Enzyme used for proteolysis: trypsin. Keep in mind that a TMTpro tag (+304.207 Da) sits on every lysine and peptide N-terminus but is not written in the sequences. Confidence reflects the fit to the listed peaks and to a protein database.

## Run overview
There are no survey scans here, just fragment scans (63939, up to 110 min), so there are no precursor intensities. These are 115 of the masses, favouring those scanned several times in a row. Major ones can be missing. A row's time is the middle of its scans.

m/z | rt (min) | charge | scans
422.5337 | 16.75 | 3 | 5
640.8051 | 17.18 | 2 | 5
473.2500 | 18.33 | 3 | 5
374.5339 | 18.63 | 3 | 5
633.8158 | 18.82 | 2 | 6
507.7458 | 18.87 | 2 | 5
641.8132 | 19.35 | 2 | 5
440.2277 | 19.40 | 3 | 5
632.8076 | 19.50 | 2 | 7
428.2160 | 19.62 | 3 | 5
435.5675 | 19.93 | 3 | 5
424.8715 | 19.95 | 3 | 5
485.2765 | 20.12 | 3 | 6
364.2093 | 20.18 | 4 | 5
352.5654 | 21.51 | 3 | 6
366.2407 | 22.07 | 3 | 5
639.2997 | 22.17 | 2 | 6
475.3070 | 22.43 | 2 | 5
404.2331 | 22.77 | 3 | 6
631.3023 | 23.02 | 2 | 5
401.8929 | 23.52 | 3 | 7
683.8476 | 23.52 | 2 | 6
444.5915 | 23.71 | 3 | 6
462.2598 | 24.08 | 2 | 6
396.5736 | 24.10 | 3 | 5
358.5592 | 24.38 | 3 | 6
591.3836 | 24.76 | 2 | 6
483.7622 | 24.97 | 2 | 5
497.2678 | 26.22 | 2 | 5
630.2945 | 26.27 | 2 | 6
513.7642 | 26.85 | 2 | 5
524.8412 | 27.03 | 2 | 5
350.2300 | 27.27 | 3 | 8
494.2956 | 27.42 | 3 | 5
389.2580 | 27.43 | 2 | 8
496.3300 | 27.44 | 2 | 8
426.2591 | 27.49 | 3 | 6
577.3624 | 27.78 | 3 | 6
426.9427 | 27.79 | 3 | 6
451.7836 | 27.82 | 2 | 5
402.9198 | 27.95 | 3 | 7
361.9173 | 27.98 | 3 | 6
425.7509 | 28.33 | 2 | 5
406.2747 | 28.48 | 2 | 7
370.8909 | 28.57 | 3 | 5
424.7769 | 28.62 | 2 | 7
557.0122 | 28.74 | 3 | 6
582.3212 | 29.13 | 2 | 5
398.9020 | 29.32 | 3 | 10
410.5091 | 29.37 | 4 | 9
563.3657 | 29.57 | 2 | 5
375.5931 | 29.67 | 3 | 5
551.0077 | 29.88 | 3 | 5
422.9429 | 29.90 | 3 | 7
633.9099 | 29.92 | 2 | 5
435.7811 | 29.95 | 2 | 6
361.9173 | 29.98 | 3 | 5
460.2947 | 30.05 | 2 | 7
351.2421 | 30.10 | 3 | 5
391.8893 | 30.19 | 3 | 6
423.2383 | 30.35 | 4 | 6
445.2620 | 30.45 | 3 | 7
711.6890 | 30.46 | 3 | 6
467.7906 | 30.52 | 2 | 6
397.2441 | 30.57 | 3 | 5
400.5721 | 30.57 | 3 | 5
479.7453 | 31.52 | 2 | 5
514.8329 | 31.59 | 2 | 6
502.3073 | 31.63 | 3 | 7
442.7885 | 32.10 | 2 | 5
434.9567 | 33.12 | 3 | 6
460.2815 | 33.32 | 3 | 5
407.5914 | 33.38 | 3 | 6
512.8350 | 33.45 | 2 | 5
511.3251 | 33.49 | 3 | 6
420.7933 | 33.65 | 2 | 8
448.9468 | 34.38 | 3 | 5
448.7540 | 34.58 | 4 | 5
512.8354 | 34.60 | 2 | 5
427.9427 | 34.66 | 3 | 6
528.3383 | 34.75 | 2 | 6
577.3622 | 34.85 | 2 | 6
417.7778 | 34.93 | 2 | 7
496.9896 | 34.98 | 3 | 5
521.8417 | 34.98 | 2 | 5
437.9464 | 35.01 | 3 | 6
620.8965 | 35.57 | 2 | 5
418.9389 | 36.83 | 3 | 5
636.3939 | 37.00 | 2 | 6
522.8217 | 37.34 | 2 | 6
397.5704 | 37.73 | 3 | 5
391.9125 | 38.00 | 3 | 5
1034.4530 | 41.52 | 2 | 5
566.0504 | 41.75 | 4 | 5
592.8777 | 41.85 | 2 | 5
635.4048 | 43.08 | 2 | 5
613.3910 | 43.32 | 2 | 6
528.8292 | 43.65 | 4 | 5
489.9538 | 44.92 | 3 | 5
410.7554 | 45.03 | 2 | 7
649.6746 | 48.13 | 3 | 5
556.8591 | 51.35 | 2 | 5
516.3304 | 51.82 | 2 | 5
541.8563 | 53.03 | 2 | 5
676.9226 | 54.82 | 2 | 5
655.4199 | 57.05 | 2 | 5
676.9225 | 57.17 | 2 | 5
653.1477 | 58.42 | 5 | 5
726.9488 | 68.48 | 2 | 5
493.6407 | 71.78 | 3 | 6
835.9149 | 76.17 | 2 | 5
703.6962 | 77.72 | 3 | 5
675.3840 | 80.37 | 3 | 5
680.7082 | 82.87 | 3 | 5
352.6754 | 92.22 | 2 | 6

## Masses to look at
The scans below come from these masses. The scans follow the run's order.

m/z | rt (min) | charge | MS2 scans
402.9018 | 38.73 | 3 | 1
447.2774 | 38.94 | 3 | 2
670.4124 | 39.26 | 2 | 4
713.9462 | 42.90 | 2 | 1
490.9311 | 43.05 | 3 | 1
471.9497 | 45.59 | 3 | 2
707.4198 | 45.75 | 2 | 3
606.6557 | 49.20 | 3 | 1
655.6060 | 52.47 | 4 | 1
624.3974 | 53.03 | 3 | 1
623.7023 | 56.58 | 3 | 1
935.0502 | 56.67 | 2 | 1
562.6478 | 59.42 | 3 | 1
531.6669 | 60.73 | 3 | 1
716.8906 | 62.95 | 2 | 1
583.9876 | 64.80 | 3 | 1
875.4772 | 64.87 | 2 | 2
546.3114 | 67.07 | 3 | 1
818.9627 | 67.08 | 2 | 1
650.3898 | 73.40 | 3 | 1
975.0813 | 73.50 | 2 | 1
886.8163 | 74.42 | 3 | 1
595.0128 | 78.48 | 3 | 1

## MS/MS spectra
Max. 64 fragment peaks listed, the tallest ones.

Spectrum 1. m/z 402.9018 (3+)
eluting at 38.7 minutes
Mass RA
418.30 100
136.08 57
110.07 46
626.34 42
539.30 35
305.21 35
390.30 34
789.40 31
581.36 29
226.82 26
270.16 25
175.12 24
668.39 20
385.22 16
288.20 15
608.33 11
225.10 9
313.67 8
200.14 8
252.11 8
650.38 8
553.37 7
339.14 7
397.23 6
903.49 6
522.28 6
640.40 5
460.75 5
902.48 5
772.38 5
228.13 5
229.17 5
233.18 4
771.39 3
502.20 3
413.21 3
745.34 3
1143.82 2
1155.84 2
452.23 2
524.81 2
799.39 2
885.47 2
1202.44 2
Likeliest peptide: LYSHNIR, 99%
Peak identities: 110.07 = imm. H, 136.08 = imm. Y, 175.12 = y1, 200.14 = internal-NI-CO, 225.10 = internal-SH, 228.13 = internal-NI, 252.11 = internal-HN, 270.16 = y4(2+), 288.20 = y2, 305.21 = whole tag, 313.67 = y5(2+), 339.14 = internal-SHN, 385.22 = y3-NH3, 390.30 = a1, 418.30 = b1, 452.23 = internal-SHNI, 502.20 = internal-YSHN, 522.28 = y4-NH3, 539.30 = y4, 553.37 = a2, 581.36 = b2, 608.33 = y5-H2O, 626.34 = y5, 640.40 = a3, 650.38 = b3-H2O, 668.39 = b3, 771.39 = y6-H2O, 772.38 = y6-NH3, 789.40 = y6

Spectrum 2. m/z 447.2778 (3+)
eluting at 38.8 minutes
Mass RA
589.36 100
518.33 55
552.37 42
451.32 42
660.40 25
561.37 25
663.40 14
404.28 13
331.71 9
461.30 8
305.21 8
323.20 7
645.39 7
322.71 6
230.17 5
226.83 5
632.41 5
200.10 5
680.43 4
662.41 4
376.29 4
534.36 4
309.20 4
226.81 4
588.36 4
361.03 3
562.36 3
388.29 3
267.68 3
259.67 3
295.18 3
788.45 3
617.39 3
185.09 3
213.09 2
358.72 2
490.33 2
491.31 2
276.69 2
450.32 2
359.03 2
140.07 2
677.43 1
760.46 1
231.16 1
Likeliest peptide: VGGAAQTK, 99%
Peak identities: 200.10 = internal-AQ, 267.68 = y2-H2O(2+), 276.69 = y2(2+), 305.21 = whole tag, 331.71 = y3-H2O(2+), 376.29 = a1, 404.28 = b1, 451.32 = y1, 461.30 = b2, 490.33 = a3, 518.33 = b3, 534.36 = y2-H2O, 552.37 = y2, 561.37 = a4, 589.36 = b4, 632.41 = a5, 660.40 = b5, 662.41 = y3-H2O, 663.40 = y3-NH3, 680.43 = y3, 760.46 = a6, 788.45 = b6

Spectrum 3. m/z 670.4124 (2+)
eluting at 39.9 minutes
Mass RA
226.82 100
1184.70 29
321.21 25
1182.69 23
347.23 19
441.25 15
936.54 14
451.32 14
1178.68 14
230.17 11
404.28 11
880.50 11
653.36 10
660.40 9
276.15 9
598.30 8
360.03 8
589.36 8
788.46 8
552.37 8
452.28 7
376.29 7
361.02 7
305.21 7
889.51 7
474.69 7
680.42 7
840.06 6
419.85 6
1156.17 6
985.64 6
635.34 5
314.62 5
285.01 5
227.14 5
Same neutral mass as scan 2, in a different charge state. Shared peaks include scan 2's b1, b4, b5, b6, y1, y2 and y3.
Likeliest peptide: VGGAAQTK, 99%
Peak identities: 305.21 = whole tag, 376.29 = a1, 404.28 = b1, 451.32 = y1, 552.37 = y2, 589.36 = b4, 660.40 = b5, 680.42 = y3, 788.46 = b6, 889.51 = b7, 936.54 = y7

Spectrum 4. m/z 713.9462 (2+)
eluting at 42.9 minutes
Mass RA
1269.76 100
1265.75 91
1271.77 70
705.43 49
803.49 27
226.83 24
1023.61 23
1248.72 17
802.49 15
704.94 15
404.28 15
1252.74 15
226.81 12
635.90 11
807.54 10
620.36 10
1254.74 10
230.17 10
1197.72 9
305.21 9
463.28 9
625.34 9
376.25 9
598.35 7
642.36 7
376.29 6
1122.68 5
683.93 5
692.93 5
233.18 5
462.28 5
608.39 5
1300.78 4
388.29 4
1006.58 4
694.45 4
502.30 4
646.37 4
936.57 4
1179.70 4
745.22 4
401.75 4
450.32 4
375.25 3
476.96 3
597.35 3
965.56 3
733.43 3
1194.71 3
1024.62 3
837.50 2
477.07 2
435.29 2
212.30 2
Likeliest peptide: VSEISKR, 95%
Peak identities: 305.21 = whole tag, 376.29 = a1, 404.28 = b1, 620.36 = b3, 694.45 = y3, 704.94 = p-H2O(2+), 705.43 = p-NH3(2+), 733.43 = b4, 807.54 = y4, 936.57 = y5, 1006.58 = y6-NH3, 1023.61 = y6

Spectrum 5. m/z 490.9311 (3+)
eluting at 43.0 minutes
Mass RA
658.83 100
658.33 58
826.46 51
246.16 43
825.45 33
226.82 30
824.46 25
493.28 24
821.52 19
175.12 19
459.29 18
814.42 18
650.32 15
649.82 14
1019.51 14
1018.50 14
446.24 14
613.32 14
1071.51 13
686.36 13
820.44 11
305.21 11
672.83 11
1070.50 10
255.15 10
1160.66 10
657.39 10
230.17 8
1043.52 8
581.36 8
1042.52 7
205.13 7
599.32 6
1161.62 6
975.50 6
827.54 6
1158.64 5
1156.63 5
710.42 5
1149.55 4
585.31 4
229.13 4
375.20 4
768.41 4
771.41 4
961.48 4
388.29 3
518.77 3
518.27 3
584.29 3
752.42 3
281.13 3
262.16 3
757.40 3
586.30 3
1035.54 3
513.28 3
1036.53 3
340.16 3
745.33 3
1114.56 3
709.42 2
Likeliest peptide: MGFGATRAEAR, 99%
Peak identities: 175.12 = y1, 229.13 = y2-NH3, 246.16 = y2, 305.21 = whole tag, 375.20 = y3, 446.24 = y4, 493.28 = b2, 513.28 = b7(2+), 518.27 = y10(2+), 518.77 = y10(2+) M+1, 585.31 = y5-NH3, 613.32 = b9(2+), 686.36 = y6-NH3, 757.40 = y7-NH3, 768.41 = b5, 814.42 = y8-NH3, 961.48 = y9-NH3, 1018.50 = y10-NH3, 1019.51 = y10-NH3 M+1, 1035.54 = y10

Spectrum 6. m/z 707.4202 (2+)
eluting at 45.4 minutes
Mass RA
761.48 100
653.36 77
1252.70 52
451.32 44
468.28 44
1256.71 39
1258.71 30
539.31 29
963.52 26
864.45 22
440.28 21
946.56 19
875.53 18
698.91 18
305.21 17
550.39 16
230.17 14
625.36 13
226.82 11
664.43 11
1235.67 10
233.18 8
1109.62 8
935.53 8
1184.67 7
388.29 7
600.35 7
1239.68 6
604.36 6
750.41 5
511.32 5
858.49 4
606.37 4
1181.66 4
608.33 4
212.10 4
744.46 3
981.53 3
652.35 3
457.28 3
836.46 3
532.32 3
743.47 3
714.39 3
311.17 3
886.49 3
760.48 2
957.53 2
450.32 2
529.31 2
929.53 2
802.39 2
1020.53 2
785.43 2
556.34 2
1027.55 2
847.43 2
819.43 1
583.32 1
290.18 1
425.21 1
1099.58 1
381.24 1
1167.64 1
Likeliest peptide: YANPNVK, 99%
Peak identities: 212.10 = internal-NP, 305.21 = whole tag, 311.17 = internal-PNV, 381.24 = y4(2+), 425.21 = internal-NPNV, 440.28 = a1, 451.32 = y1, 468.28 = b1, 511.32 = a2, 539.31 = b2, 550.39 = y2, 625.36 = a3, 653.36 = b3, 664.43 = y3, 698.91 = p-NH3(2+), 743.47 = y4-H2O, 744.46 = y4-NH3, 750.41 = b4, 761.48 = y4, 836.46 = a5, 847.43 = b5-NH3, 858.49 = y5-NH3, 864.45 = b5, 875.53 = y5, 929.53 = y6-NH3, 935.53 = a6, 946.56 = y6, 963.52 = b6

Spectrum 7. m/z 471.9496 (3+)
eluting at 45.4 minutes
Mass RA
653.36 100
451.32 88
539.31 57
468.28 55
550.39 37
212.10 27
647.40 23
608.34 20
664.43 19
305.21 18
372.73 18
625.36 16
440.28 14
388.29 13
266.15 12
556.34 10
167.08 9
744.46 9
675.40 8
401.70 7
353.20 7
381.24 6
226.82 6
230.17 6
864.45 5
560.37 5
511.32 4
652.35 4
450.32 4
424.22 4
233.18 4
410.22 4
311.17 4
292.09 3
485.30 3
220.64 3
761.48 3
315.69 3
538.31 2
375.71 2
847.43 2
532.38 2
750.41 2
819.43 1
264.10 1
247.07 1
The same neutral mass as scan 6, at another charge and at about the same time. Recurring here: that scan's b3, b4, b5, y1, y2, y3, y4 and y4(2+).
Likeliest peptide: YANPNVK, 99%
Peak identities: 212.10 = internal-NP, 305.21 = whole tag, 311.17 = internal-PNV, 372.73 = y4-NH3(2+), 381.24 = y4(2+), 440.28 = a1, 451.32 = y1, 468.28 = b1, 511.32 = a2, 532.38 = y2-H2O, 539.31 = b2, 550.39 = y2, 625.36 = a3, 647.40 = y3-NH3, 653.36 = b3, 664.43 = y3, 744.46 = y4-NH3, 750.41 = b4, 761.48 = y4, 847.43 = b5-NH3, 864.45 = b5

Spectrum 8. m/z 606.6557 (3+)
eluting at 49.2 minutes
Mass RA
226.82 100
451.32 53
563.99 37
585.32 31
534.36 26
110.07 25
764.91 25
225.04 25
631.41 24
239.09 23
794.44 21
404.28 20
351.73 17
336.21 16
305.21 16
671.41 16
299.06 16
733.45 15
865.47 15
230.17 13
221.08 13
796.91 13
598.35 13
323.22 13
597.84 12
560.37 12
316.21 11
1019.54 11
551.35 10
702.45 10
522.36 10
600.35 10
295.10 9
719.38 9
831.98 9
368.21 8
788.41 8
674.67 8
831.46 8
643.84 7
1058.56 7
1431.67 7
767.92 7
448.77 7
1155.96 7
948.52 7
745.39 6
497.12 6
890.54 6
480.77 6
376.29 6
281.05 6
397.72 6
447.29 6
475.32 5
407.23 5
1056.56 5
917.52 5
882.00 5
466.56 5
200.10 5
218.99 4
Likeliest peptide: VFQDAM[+15.9949]AHM[+15.9949]K, 99%
Peak identities: 110.07 = imm. H, 305.21 = whole tag, 336.21 = y3-CH4SO(2+), 368.21 = y3(2+), 376.29 = a1, 404.28 = b1, 451.32 = y1, 534.36 = y2-CH4SO, 551.35 = b2, 585.32 = p-CH4SO(3+), 598.35 = y2, 671.41 = y3-CH4SO, 794.44 = b4, 865.47 = b5, 1019.54 = b7-CH4SO
Likely also present: AAIAAAQANPNAK (3+), giving 447.29 = b2, 522.36 = y2, 560.37 = b3, 631.41 = b4, 702.45 = b5, 733.45 = y4

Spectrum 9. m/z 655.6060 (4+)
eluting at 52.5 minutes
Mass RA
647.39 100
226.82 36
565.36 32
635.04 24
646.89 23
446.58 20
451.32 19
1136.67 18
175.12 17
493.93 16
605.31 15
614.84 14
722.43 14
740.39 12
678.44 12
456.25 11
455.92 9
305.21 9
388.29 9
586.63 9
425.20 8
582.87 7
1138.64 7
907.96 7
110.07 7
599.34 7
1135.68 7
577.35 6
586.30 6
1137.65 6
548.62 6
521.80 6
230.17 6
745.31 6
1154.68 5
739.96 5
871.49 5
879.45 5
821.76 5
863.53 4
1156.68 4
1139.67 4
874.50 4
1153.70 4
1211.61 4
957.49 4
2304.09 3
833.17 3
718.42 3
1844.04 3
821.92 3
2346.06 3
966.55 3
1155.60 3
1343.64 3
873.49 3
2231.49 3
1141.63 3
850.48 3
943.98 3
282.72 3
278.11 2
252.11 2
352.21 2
Likeliest peptide: NQRPELWHNYNGQINK, 99%
Peak identities: 110.07 = imm. H, 305.21 = whole tag, 352.21 = b3(2+), 451.32 = y1, 455.92 = b8(3+), 456.25 = b5-H2O(2+), 493.93 = b9(3+), 521.80 = b6(2+), 565.36 = y2, 586.30 = b11(3+), 586.63 = b11(3+) M+1, 605.31 = b12(3+), 614.84 = b7(2+), 678.44 = y3, 740.39 = b9(2+), 821.92 = b10(2+), 863.53 = y5

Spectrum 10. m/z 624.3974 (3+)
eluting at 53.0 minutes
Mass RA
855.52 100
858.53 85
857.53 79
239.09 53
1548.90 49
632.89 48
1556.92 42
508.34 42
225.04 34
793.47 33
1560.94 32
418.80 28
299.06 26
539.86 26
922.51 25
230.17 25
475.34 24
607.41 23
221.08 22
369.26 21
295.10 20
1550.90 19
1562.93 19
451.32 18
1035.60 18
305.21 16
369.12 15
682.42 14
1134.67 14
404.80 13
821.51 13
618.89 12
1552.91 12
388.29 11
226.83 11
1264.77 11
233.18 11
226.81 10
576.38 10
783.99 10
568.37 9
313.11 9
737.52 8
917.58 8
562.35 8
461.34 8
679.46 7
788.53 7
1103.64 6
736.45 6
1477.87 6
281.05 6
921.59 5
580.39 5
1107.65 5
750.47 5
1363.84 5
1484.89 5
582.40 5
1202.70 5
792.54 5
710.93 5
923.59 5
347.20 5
Likeliest peptide: KVIEGEVGK, 99%
Peak identities: 305.21 = whole tag, 369.26 = b1(2+), 418.80 = b2(2+), 451.32 = y1, 475.34 = b3(2+), 508.34 = y2, 539.86 = b4(2+), 568.37 = b5(2+), 607.41 = y3, 632.89 = b6(2+), 682.42 = b7(2+), 710.93 = b8(2+), 736.45 = y4, 737.52 = b1, 793.47 = y5, 922.51 = y6, 1035.60 = y7, 1134.67 = y8, 1264.77 = b6, 1363.84 = b7

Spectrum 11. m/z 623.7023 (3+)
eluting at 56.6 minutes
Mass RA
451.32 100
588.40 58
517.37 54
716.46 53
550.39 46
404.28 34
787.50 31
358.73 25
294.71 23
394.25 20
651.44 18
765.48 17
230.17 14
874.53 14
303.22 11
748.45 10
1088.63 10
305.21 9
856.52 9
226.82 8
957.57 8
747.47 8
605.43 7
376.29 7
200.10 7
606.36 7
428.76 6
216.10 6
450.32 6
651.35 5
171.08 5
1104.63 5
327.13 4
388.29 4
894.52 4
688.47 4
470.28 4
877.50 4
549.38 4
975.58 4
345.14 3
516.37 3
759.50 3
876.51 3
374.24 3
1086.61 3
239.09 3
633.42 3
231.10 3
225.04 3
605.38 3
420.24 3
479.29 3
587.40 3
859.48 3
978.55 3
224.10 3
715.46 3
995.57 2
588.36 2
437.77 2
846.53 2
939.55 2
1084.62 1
Likeliest peptide: VLAQASTENTVK, 99%
Peak identities: 200.10 = internal-AQ, 216.10 = internal-NT, 231.10 = internal-TE, 305.21 = whole tag, 327.13 = internal-TEN-H2O, 345.14 = internal-TEN, 374.24 = y4-H2O(2+), 376.29 = a1, 404.28 = b1, 451.32 = y1, 517.37 = b2, 550.39 = y2, 588.40 = b3, 633.42 = y3-H2O, 651.44 = y3, 688.47 = a4, 716.46 = b4, 747.47 = y4-H2O, 748.45 = y4-NH3, 759.50 = a5, 765.48 = y4, 787.50 = b5, 846.53 = a6, 856.52 = b6-H2O, 874.53 = b6, 876.51 = y5-H2O, 877.50 = y5-NH3, 894.52 = y5, 957.57 = b7-H2O, 975.58 = b7, 978.55 = y6-NH3, 995.57 = y6, 1086.61 = b8-H2O, 1104.63 = b8

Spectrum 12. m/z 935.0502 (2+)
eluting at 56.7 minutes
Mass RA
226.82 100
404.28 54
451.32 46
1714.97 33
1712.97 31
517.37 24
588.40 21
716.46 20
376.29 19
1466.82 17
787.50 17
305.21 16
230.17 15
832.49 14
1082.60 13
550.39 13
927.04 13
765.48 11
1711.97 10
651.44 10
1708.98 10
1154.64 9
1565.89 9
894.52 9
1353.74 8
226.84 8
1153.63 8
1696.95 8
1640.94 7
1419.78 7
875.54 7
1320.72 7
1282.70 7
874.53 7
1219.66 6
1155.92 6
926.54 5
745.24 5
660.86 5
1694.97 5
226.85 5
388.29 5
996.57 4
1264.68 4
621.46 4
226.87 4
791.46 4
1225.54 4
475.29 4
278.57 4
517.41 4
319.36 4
The same neutral mass as scan 11, in a different charge state and at about the same time. Shared peaks include that scan's b4, b5, b6, y1, y2, y3, y4 and y5.
Likeliest peptide: VLAQASTENTVK, 99%
Peak identities: 305.21 = whole tag, 376.29 = a1, 404.28 = b1, 451.32 = y1, 517.37 = b2, 550.39 = y2, 588.40 = b3, 651.44 = y3, 716.46 = b4, 765.48 = y4, 787.50 = b5, 874.53 = b6, 875.54 = b6 M+1, 894.52 = y5, 926.54 = p-NH3(2+), 1082.60 = y7, 1153.63 = y8, 1154.64 = y8 M+1, 1264.68 = y9-NH3

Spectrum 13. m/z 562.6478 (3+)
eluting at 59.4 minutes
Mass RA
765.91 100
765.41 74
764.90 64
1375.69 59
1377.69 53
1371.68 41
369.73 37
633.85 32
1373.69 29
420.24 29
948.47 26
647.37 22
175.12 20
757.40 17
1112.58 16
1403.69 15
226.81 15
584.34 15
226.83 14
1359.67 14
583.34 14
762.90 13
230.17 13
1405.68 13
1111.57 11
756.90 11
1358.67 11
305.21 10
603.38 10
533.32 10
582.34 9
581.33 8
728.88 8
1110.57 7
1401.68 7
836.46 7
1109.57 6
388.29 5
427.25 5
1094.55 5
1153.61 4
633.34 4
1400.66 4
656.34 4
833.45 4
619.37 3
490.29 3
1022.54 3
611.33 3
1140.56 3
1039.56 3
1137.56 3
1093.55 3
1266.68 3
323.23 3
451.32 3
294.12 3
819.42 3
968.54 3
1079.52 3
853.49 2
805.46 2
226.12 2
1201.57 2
Likeliest peptide: DINWDMKR, 99%
Peak identities: 175.12 = y1, 305.21 = whole tag, 369.73 = y3(2+), 420.24 = b1, 427.25 = y4(2+), 533.32 = b2, 619.37 = a3, 633.85 = y7(2+), 647.37 = b3, 805.46 = a4, 833.45 = b4, 836.46 = y4-NH3, 853.49 = y4, 948.47 = b5, 1022.54 = y5-NH3, 1039.56 = y5, 1153.61 = y6, 1266.68 = y7

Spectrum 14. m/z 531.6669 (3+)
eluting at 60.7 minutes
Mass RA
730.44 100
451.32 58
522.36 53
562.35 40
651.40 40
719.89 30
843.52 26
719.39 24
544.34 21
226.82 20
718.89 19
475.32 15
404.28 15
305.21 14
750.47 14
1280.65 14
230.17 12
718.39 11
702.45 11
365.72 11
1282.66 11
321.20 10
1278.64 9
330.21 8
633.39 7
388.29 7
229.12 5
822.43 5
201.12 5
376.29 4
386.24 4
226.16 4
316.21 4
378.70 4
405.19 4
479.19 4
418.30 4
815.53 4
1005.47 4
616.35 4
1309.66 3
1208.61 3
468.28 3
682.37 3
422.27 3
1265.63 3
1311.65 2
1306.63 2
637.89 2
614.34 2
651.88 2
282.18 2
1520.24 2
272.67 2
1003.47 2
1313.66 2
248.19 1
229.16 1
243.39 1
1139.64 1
Likeliest peptide: VASPAIVEAK, 90% or VLPQTEVAK, 5%
More than one sequence is compatible with the scan.
Peak identities (first sequence): 201.12 = internal-VE-CO, 226.16 = y1(2+), 229.12 = internal-VE, 282.18 = internal-PAI, 305.21 = whole tag, 376.29 = a1, 404.28 = b1, 451.32 = y1, 475.32 = b2, 522.36 = y2, 544.34 = b3-H2O, 562.35 = b3, 633.39 = y3-H2O, 651.40 = y3, 702.45 = a5, 730.44 = b5, 750.47 = y4, 815.53 = a6, 843.52 = b6

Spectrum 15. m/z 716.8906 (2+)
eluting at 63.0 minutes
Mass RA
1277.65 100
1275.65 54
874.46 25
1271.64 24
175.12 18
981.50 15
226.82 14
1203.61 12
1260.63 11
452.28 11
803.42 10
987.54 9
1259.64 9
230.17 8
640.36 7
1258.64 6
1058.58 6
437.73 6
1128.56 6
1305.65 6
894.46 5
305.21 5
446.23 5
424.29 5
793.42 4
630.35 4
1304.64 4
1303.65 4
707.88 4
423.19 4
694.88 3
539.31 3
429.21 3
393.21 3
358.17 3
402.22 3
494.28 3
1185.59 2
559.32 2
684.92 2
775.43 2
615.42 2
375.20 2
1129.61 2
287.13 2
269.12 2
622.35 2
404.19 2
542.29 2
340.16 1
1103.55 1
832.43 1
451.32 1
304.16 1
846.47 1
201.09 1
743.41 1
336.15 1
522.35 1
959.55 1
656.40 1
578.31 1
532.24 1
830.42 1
Likeliest peptide: FSTYAIAAER, 99%
Peak identities: 175.12 = y1, 287.13 = y2-NH3, 304.16 = y2, 305.21 = whole tag, 336.15 = internal-TYA, 358.17 = y3-NH3, 375.20 = y3, 423.19 = internal-STYA, 424.29 = a1, 429.21 = y4-NH3, 446.23 = y4, 452.28 = b1, 539.31 = b2, 542.29 = y5-NH3, 559.32 = y5, 622.35 = b3-H2O, 630.35 = y6, 640.36 = b3, 707.88 = p-H2O(2+), 775.43 = a4, 793.42 = y7, 803.42 = b4, 846.47 = a5, 874.46 = b5, 894.46 = y8, 959.55 = a6, 981.50 = y9, 987.54 = b6, 1058.58 = b7

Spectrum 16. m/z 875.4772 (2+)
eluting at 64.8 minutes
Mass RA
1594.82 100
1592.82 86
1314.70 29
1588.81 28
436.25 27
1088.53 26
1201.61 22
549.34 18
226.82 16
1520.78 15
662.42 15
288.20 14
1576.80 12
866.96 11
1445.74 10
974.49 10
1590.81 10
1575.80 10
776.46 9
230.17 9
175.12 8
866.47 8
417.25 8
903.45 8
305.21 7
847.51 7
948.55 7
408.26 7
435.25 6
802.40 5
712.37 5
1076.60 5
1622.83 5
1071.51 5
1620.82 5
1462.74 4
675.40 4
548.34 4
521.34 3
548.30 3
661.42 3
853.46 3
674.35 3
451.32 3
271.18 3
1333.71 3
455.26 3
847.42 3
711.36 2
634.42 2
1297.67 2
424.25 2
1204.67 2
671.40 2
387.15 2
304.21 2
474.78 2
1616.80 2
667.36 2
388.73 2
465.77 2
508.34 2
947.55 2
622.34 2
Likeliest peptide: MLINATQQEELR, 99%
Peak identities: 175.12 = y1, 271.18 = y2-NH3, 288.20 = y2, 305.21 = whole tag, 387.15 = internal-QEE, 408.26 = a1, 417.25 = y3, 436.25 = b1, 521.34 = a2, 549.34 = b2, 634.42 = a3, 662.42 = b3, 674.35 = y5, 776.46 = b4, 802.40 = y6, 866.47 = p-H2O(2+), 866.96 = p-NH3(2+), 903.45 = y7, 948.55 = b6, 974.49 = y8, 1071.51 = y9-NH3, 1076.60 = b7, 1088.53 = y9, 1201.61 = y10, 1204.67 = b8, 1297.67 = y11-NH3, 1314.70 = y11, 1333.71 = b9, 1445.74 = b10-NH3, 1462.74 = b10

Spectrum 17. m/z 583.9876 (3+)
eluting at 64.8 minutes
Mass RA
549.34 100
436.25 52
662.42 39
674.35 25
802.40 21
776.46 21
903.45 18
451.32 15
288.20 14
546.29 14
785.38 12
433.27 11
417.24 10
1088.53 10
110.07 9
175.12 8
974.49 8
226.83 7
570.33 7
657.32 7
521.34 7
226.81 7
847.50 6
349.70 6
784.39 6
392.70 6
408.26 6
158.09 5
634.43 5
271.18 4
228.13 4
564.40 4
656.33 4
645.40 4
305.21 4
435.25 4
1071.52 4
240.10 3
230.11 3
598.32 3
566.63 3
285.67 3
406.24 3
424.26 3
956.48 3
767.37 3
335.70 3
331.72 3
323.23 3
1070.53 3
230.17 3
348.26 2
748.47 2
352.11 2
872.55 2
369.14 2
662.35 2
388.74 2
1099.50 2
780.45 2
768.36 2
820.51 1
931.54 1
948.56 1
The same neutral mass as scan 16, at another charge and at about the same time. Recurring here: scan 16's y1, y2, y3, y5, y6, y7, y8 and y9.
Likeliest peptide: MLINATQQEELR, 99%
Peak identities: 158.09 = y1-NH3, 175.12 = y1, 228.13 = internal-IN, 230.11 = internal-TQ, 271.18 = y2-NH3, 288.20 = y2, 305.21 = whole tag, 392.70 = y6-H2O(2+), 408.26 = a1, 417.24 = y3, 436.25 = b1, 521.34 = a2, 546.29 = y4, 549.34 = b2, 634.43 = a3, 656.33 = y5-H2O, 657.32 = y5-NH3, 662.42 = b3, 674.35 = y5, 748.47 = a4, 776.46 = b4, 784.39 = y6-H2O, 785.38 = y6-NH3, 802.40 = y6, 847.50 = b5, 903.45 = y7, 956.48 = y8-H2O, 974.49 = y8, 1070.53 = y9-H2O, 1088.53 = y9

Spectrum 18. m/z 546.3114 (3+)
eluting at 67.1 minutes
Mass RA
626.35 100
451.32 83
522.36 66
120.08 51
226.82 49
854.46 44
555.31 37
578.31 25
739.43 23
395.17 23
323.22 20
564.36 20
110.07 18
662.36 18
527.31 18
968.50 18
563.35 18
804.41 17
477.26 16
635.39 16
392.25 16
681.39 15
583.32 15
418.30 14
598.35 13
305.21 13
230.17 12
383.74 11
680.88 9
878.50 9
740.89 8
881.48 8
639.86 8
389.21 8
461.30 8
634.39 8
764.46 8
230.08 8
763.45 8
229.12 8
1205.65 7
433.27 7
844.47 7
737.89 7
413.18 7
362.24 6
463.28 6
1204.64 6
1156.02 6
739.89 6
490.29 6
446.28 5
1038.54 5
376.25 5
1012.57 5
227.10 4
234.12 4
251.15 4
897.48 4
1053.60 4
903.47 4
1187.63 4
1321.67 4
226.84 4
Likeliest peptide: SYALDNFAK, 99%
Peak identities: 120.08 = imm. F, 229.12 = internal-LD, 230.08 = internal-DN, 305.21 = whole tag, 392.25 = b1, 451.32 = y1, 522.36 = y2, 555.31 = b2, 598.35 = a3, 626.35 = b3, 739.43 = b4, 854.46 = b5, 881.48 = y5-NH3, 968.50 = b6

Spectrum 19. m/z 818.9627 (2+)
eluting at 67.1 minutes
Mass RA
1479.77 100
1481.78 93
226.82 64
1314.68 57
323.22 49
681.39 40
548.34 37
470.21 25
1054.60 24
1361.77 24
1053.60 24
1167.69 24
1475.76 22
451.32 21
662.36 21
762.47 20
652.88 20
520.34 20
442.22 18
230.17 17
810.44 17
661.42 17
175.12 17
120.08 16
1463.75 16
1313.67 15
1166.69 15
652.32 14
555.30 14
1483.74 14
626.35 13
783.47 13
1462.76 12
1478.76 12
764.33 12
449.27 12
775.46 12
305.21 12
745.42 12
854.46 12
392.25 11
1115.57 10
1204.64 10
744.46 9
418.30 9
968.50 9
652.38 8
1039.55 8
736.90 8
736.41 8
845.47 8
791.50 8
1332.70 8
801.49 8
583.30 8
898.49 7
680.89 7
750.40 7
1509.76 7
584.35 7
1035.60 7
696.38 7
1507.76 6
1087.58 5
Same neutral mass as scan 18, at another charge and at about the same time. Recurring here: scan 18's b1, b2, b3, b5, b6 and y1.
Likeliest peptide: SYALDNFAK, 90%
Peak identities: 120.08 = imm. F, 305.21 = whole tag, 392.25 = b1, 451.32 = y1, 555.30 = b2, 626.35 = b3, 783.47 = y4, 854.46 = b5, 898.49 = y5, 968.50 = b6, 1087.58 = a7, 1115.57 = b7

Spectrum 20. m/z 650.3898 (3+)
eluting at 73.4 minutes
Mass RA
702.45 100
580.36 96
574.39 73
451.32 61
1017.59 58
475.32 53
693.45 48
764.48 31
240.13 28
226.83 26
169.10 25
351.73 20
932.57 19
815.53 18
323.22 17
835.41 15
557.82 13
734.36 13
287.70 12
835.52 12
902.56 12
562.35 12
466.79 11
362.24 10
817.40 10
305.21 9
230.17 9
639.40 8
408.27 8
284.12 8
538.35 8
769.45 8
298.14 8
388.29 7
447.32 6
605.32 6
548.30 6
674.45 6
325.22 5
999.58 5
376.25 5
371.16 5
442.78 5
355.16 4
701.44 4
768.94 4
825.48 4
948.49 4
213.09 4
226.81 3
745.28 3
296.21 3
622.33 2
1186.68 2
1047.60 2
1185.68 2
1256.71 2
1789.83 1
Likeliest peptide: GLVQISDPAAIEK, 99%
Peak identities: 169.10 = internal-PA, 213.09 = internal-DP, 240.13 = internal-PAA, 284.12 = internal-DPA, 305.21 = whole tag, 355.16 = internal-DPAA, 362.24 = b1, 371.16 = internal-SDPA, 447.32 = a2, 451.32 = y1, 466.79 = y6(2+), 475.32 = b2, 562.35 = y2-H2O, 574.39 = b3, 580.36 = y2, 674.45 = a4, 693.45 = y3, 702.45 = b4, 764.48 = y4, 815.53 = b5, 835.52 = y5, 902.56 = b6, 932.57 = y6, 999.58 = b7-H2O, 1017.59 = b7, 1047.60 = y7, 1185.68 = b9, 1186.68 = b9 M+1, 1256.71 = b10

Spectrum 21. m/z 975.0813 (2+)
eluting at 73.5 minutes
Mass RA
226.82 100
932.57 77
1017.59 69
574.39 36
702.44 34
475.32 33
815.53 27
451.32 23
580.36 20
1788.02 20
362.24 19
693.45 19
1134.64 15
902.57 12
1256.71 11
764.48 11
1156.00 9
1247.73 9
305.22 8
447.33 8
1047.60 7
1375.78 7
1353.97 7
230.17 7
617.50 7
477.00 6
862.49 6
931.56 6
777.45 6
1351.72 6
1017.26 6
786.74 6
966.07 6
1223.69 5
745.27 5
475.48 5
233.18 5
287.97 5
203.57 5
The same neutral mass as scan 20, at another charge and at about the same time. Shared peaks include scan 20's b7, b10, y1, y2, y3, y4, y6 and y7.
Likeliest peptide: GLVQISDPAAIEK, 99%
Peak identities: 305.22 = whole tag, 362.24 = b1, 447.33 = a2, 451.32 = y1, 475.32 = b2, 574.39 = b3, 580.36 = y2, 693.45 = y3, 702.44 = b4, 764.48 = y4, 815.53 = b5, 902.57 = b6, 932.57 = y6, 966.07 = p-H2O(2+), 1017.59 = b7, 1047.60 = y7, 1134.64 = y8, 1256.71 = b10, 1375.78 = y10

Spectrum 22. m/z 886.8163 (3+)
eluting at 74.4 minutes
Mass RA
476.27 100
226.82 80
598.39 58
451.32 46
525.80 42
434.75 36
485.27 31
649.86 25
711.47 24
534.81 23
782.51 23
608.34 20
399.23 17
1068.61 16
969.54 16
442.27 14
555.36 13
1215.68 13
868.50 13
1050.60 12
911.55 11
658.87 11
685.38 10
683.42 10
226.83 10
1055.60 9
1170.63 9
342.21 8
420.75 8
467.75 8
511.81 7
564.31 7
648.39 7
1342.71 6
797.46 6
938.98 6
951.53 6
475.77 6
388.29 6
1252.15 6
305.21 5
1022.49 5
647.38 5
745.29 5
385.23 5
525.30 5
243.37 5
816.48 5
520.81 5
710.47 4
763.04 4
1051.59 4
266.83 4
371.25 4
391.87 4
Likeliest peptide: HIQNATVFTATDGSEALFK, 99%
Peak identities: 305.21 = whole tag, 342.21 = b3(2+), 399.23 = b4(2+), 434.75 = b5(2+), 442.27 = b1, 451.32 = y1, 476.27 = b6-H2O(2+), 485.27 = b6(2+), 525.80 = b7-H2O(2+), 534.81 = b7(2+), 555.36 = b2, 598.39 = y2, 608.34 = b8(2+), 649.86 = b9-H2O(2+), 658.87 = b9(2+), 683.42 = b3, 685.38 = b10-H2O(2+), 711.47 = y3, 782.51 = y4, 797.46 = b4, 868.50 = b5, 911.55 = y5, 938.98 = b15(2+), 951.53 = b6-H2O, 969.54 = b6, 1050.60 = b7-H2O, 1051.59 = b7-NH3, 1055.60 = y7, 1068.61 = b7, 1170.63 = y8, 1215.68 = b8, 1342.71 = y10

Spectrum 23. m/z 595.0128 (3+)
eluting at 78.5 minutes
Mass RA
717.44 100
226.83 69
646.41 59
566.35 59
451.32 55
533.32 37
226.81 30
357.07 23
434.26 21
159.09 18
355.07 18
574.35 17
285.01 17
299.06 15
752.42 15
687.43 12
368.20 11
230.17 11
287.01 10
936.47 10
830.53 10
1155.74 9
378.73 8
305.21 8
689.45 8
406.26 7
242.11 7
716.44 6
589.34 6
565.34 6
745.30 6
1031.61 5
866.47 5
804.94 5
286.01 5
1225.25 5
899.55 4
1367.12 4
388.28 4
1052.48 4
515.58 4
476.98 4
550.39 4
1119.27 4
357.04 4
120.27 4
Likeliest peptide: EVLAISNWDK, 99%
Peak identities: 159.09 = imm. W, 305.21 = whole tag, 368.20 = y3-NH3(2+), 406.26 = a1, 434.26 = b1, 451.32 = y1, 533.32 = b2, 566.35 = y2, 589.34 = p-NH3(3+), 646.41 = b3, 689.45 = a4, 717.44 = b4, 752.42 = y3, 830.53 = b5, 866.47 = y4, 899.55 = b6-H2O, 936.47 = y5-NH3, 1031.61 = b7

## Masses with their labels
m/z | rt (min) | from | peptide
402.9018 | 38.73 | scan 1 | LYSHNIR
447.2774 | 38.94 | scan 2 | VGGAAQTK
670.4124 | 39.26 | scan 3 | VGGAAQTK
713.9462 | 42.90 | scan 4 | VSEISKR
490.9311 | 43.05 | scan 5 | MGFGATRAEAR
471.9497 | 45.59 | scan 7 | YANPNVK
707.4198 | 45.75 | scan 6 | YANPNVK
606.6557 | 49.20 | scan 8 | VFQDAM[+15.9949]AHM[+15.9949]K
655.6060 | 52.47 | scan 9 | NQRPELWHNYNGQINK
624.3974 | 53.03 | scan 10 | KVIEGEVGK
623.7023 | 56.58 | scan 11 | VLAQASTENTVK
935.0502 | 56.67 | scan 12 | VLAQASTENTVK
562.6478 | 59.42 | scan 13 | DINWDMKR
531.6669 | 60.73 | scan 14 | VASPAIVEAK
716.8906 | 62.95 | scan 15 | FSTYAIAAER
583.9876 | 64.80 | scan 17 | MLINATQQEELR
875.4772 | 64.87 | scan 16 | MLINATQQEELR
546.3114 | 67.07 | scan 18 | SYALDNFAK
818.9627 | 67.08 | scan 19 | SYALDNFAK
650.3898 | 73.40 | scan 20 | GLVQISDPAAIEK
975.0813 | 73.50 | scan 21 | GLVQISDPAAIEK
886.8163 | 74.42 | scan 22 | HIQNATVFTATDGSEALFK
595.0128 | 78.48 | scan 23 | EVLAISNWDK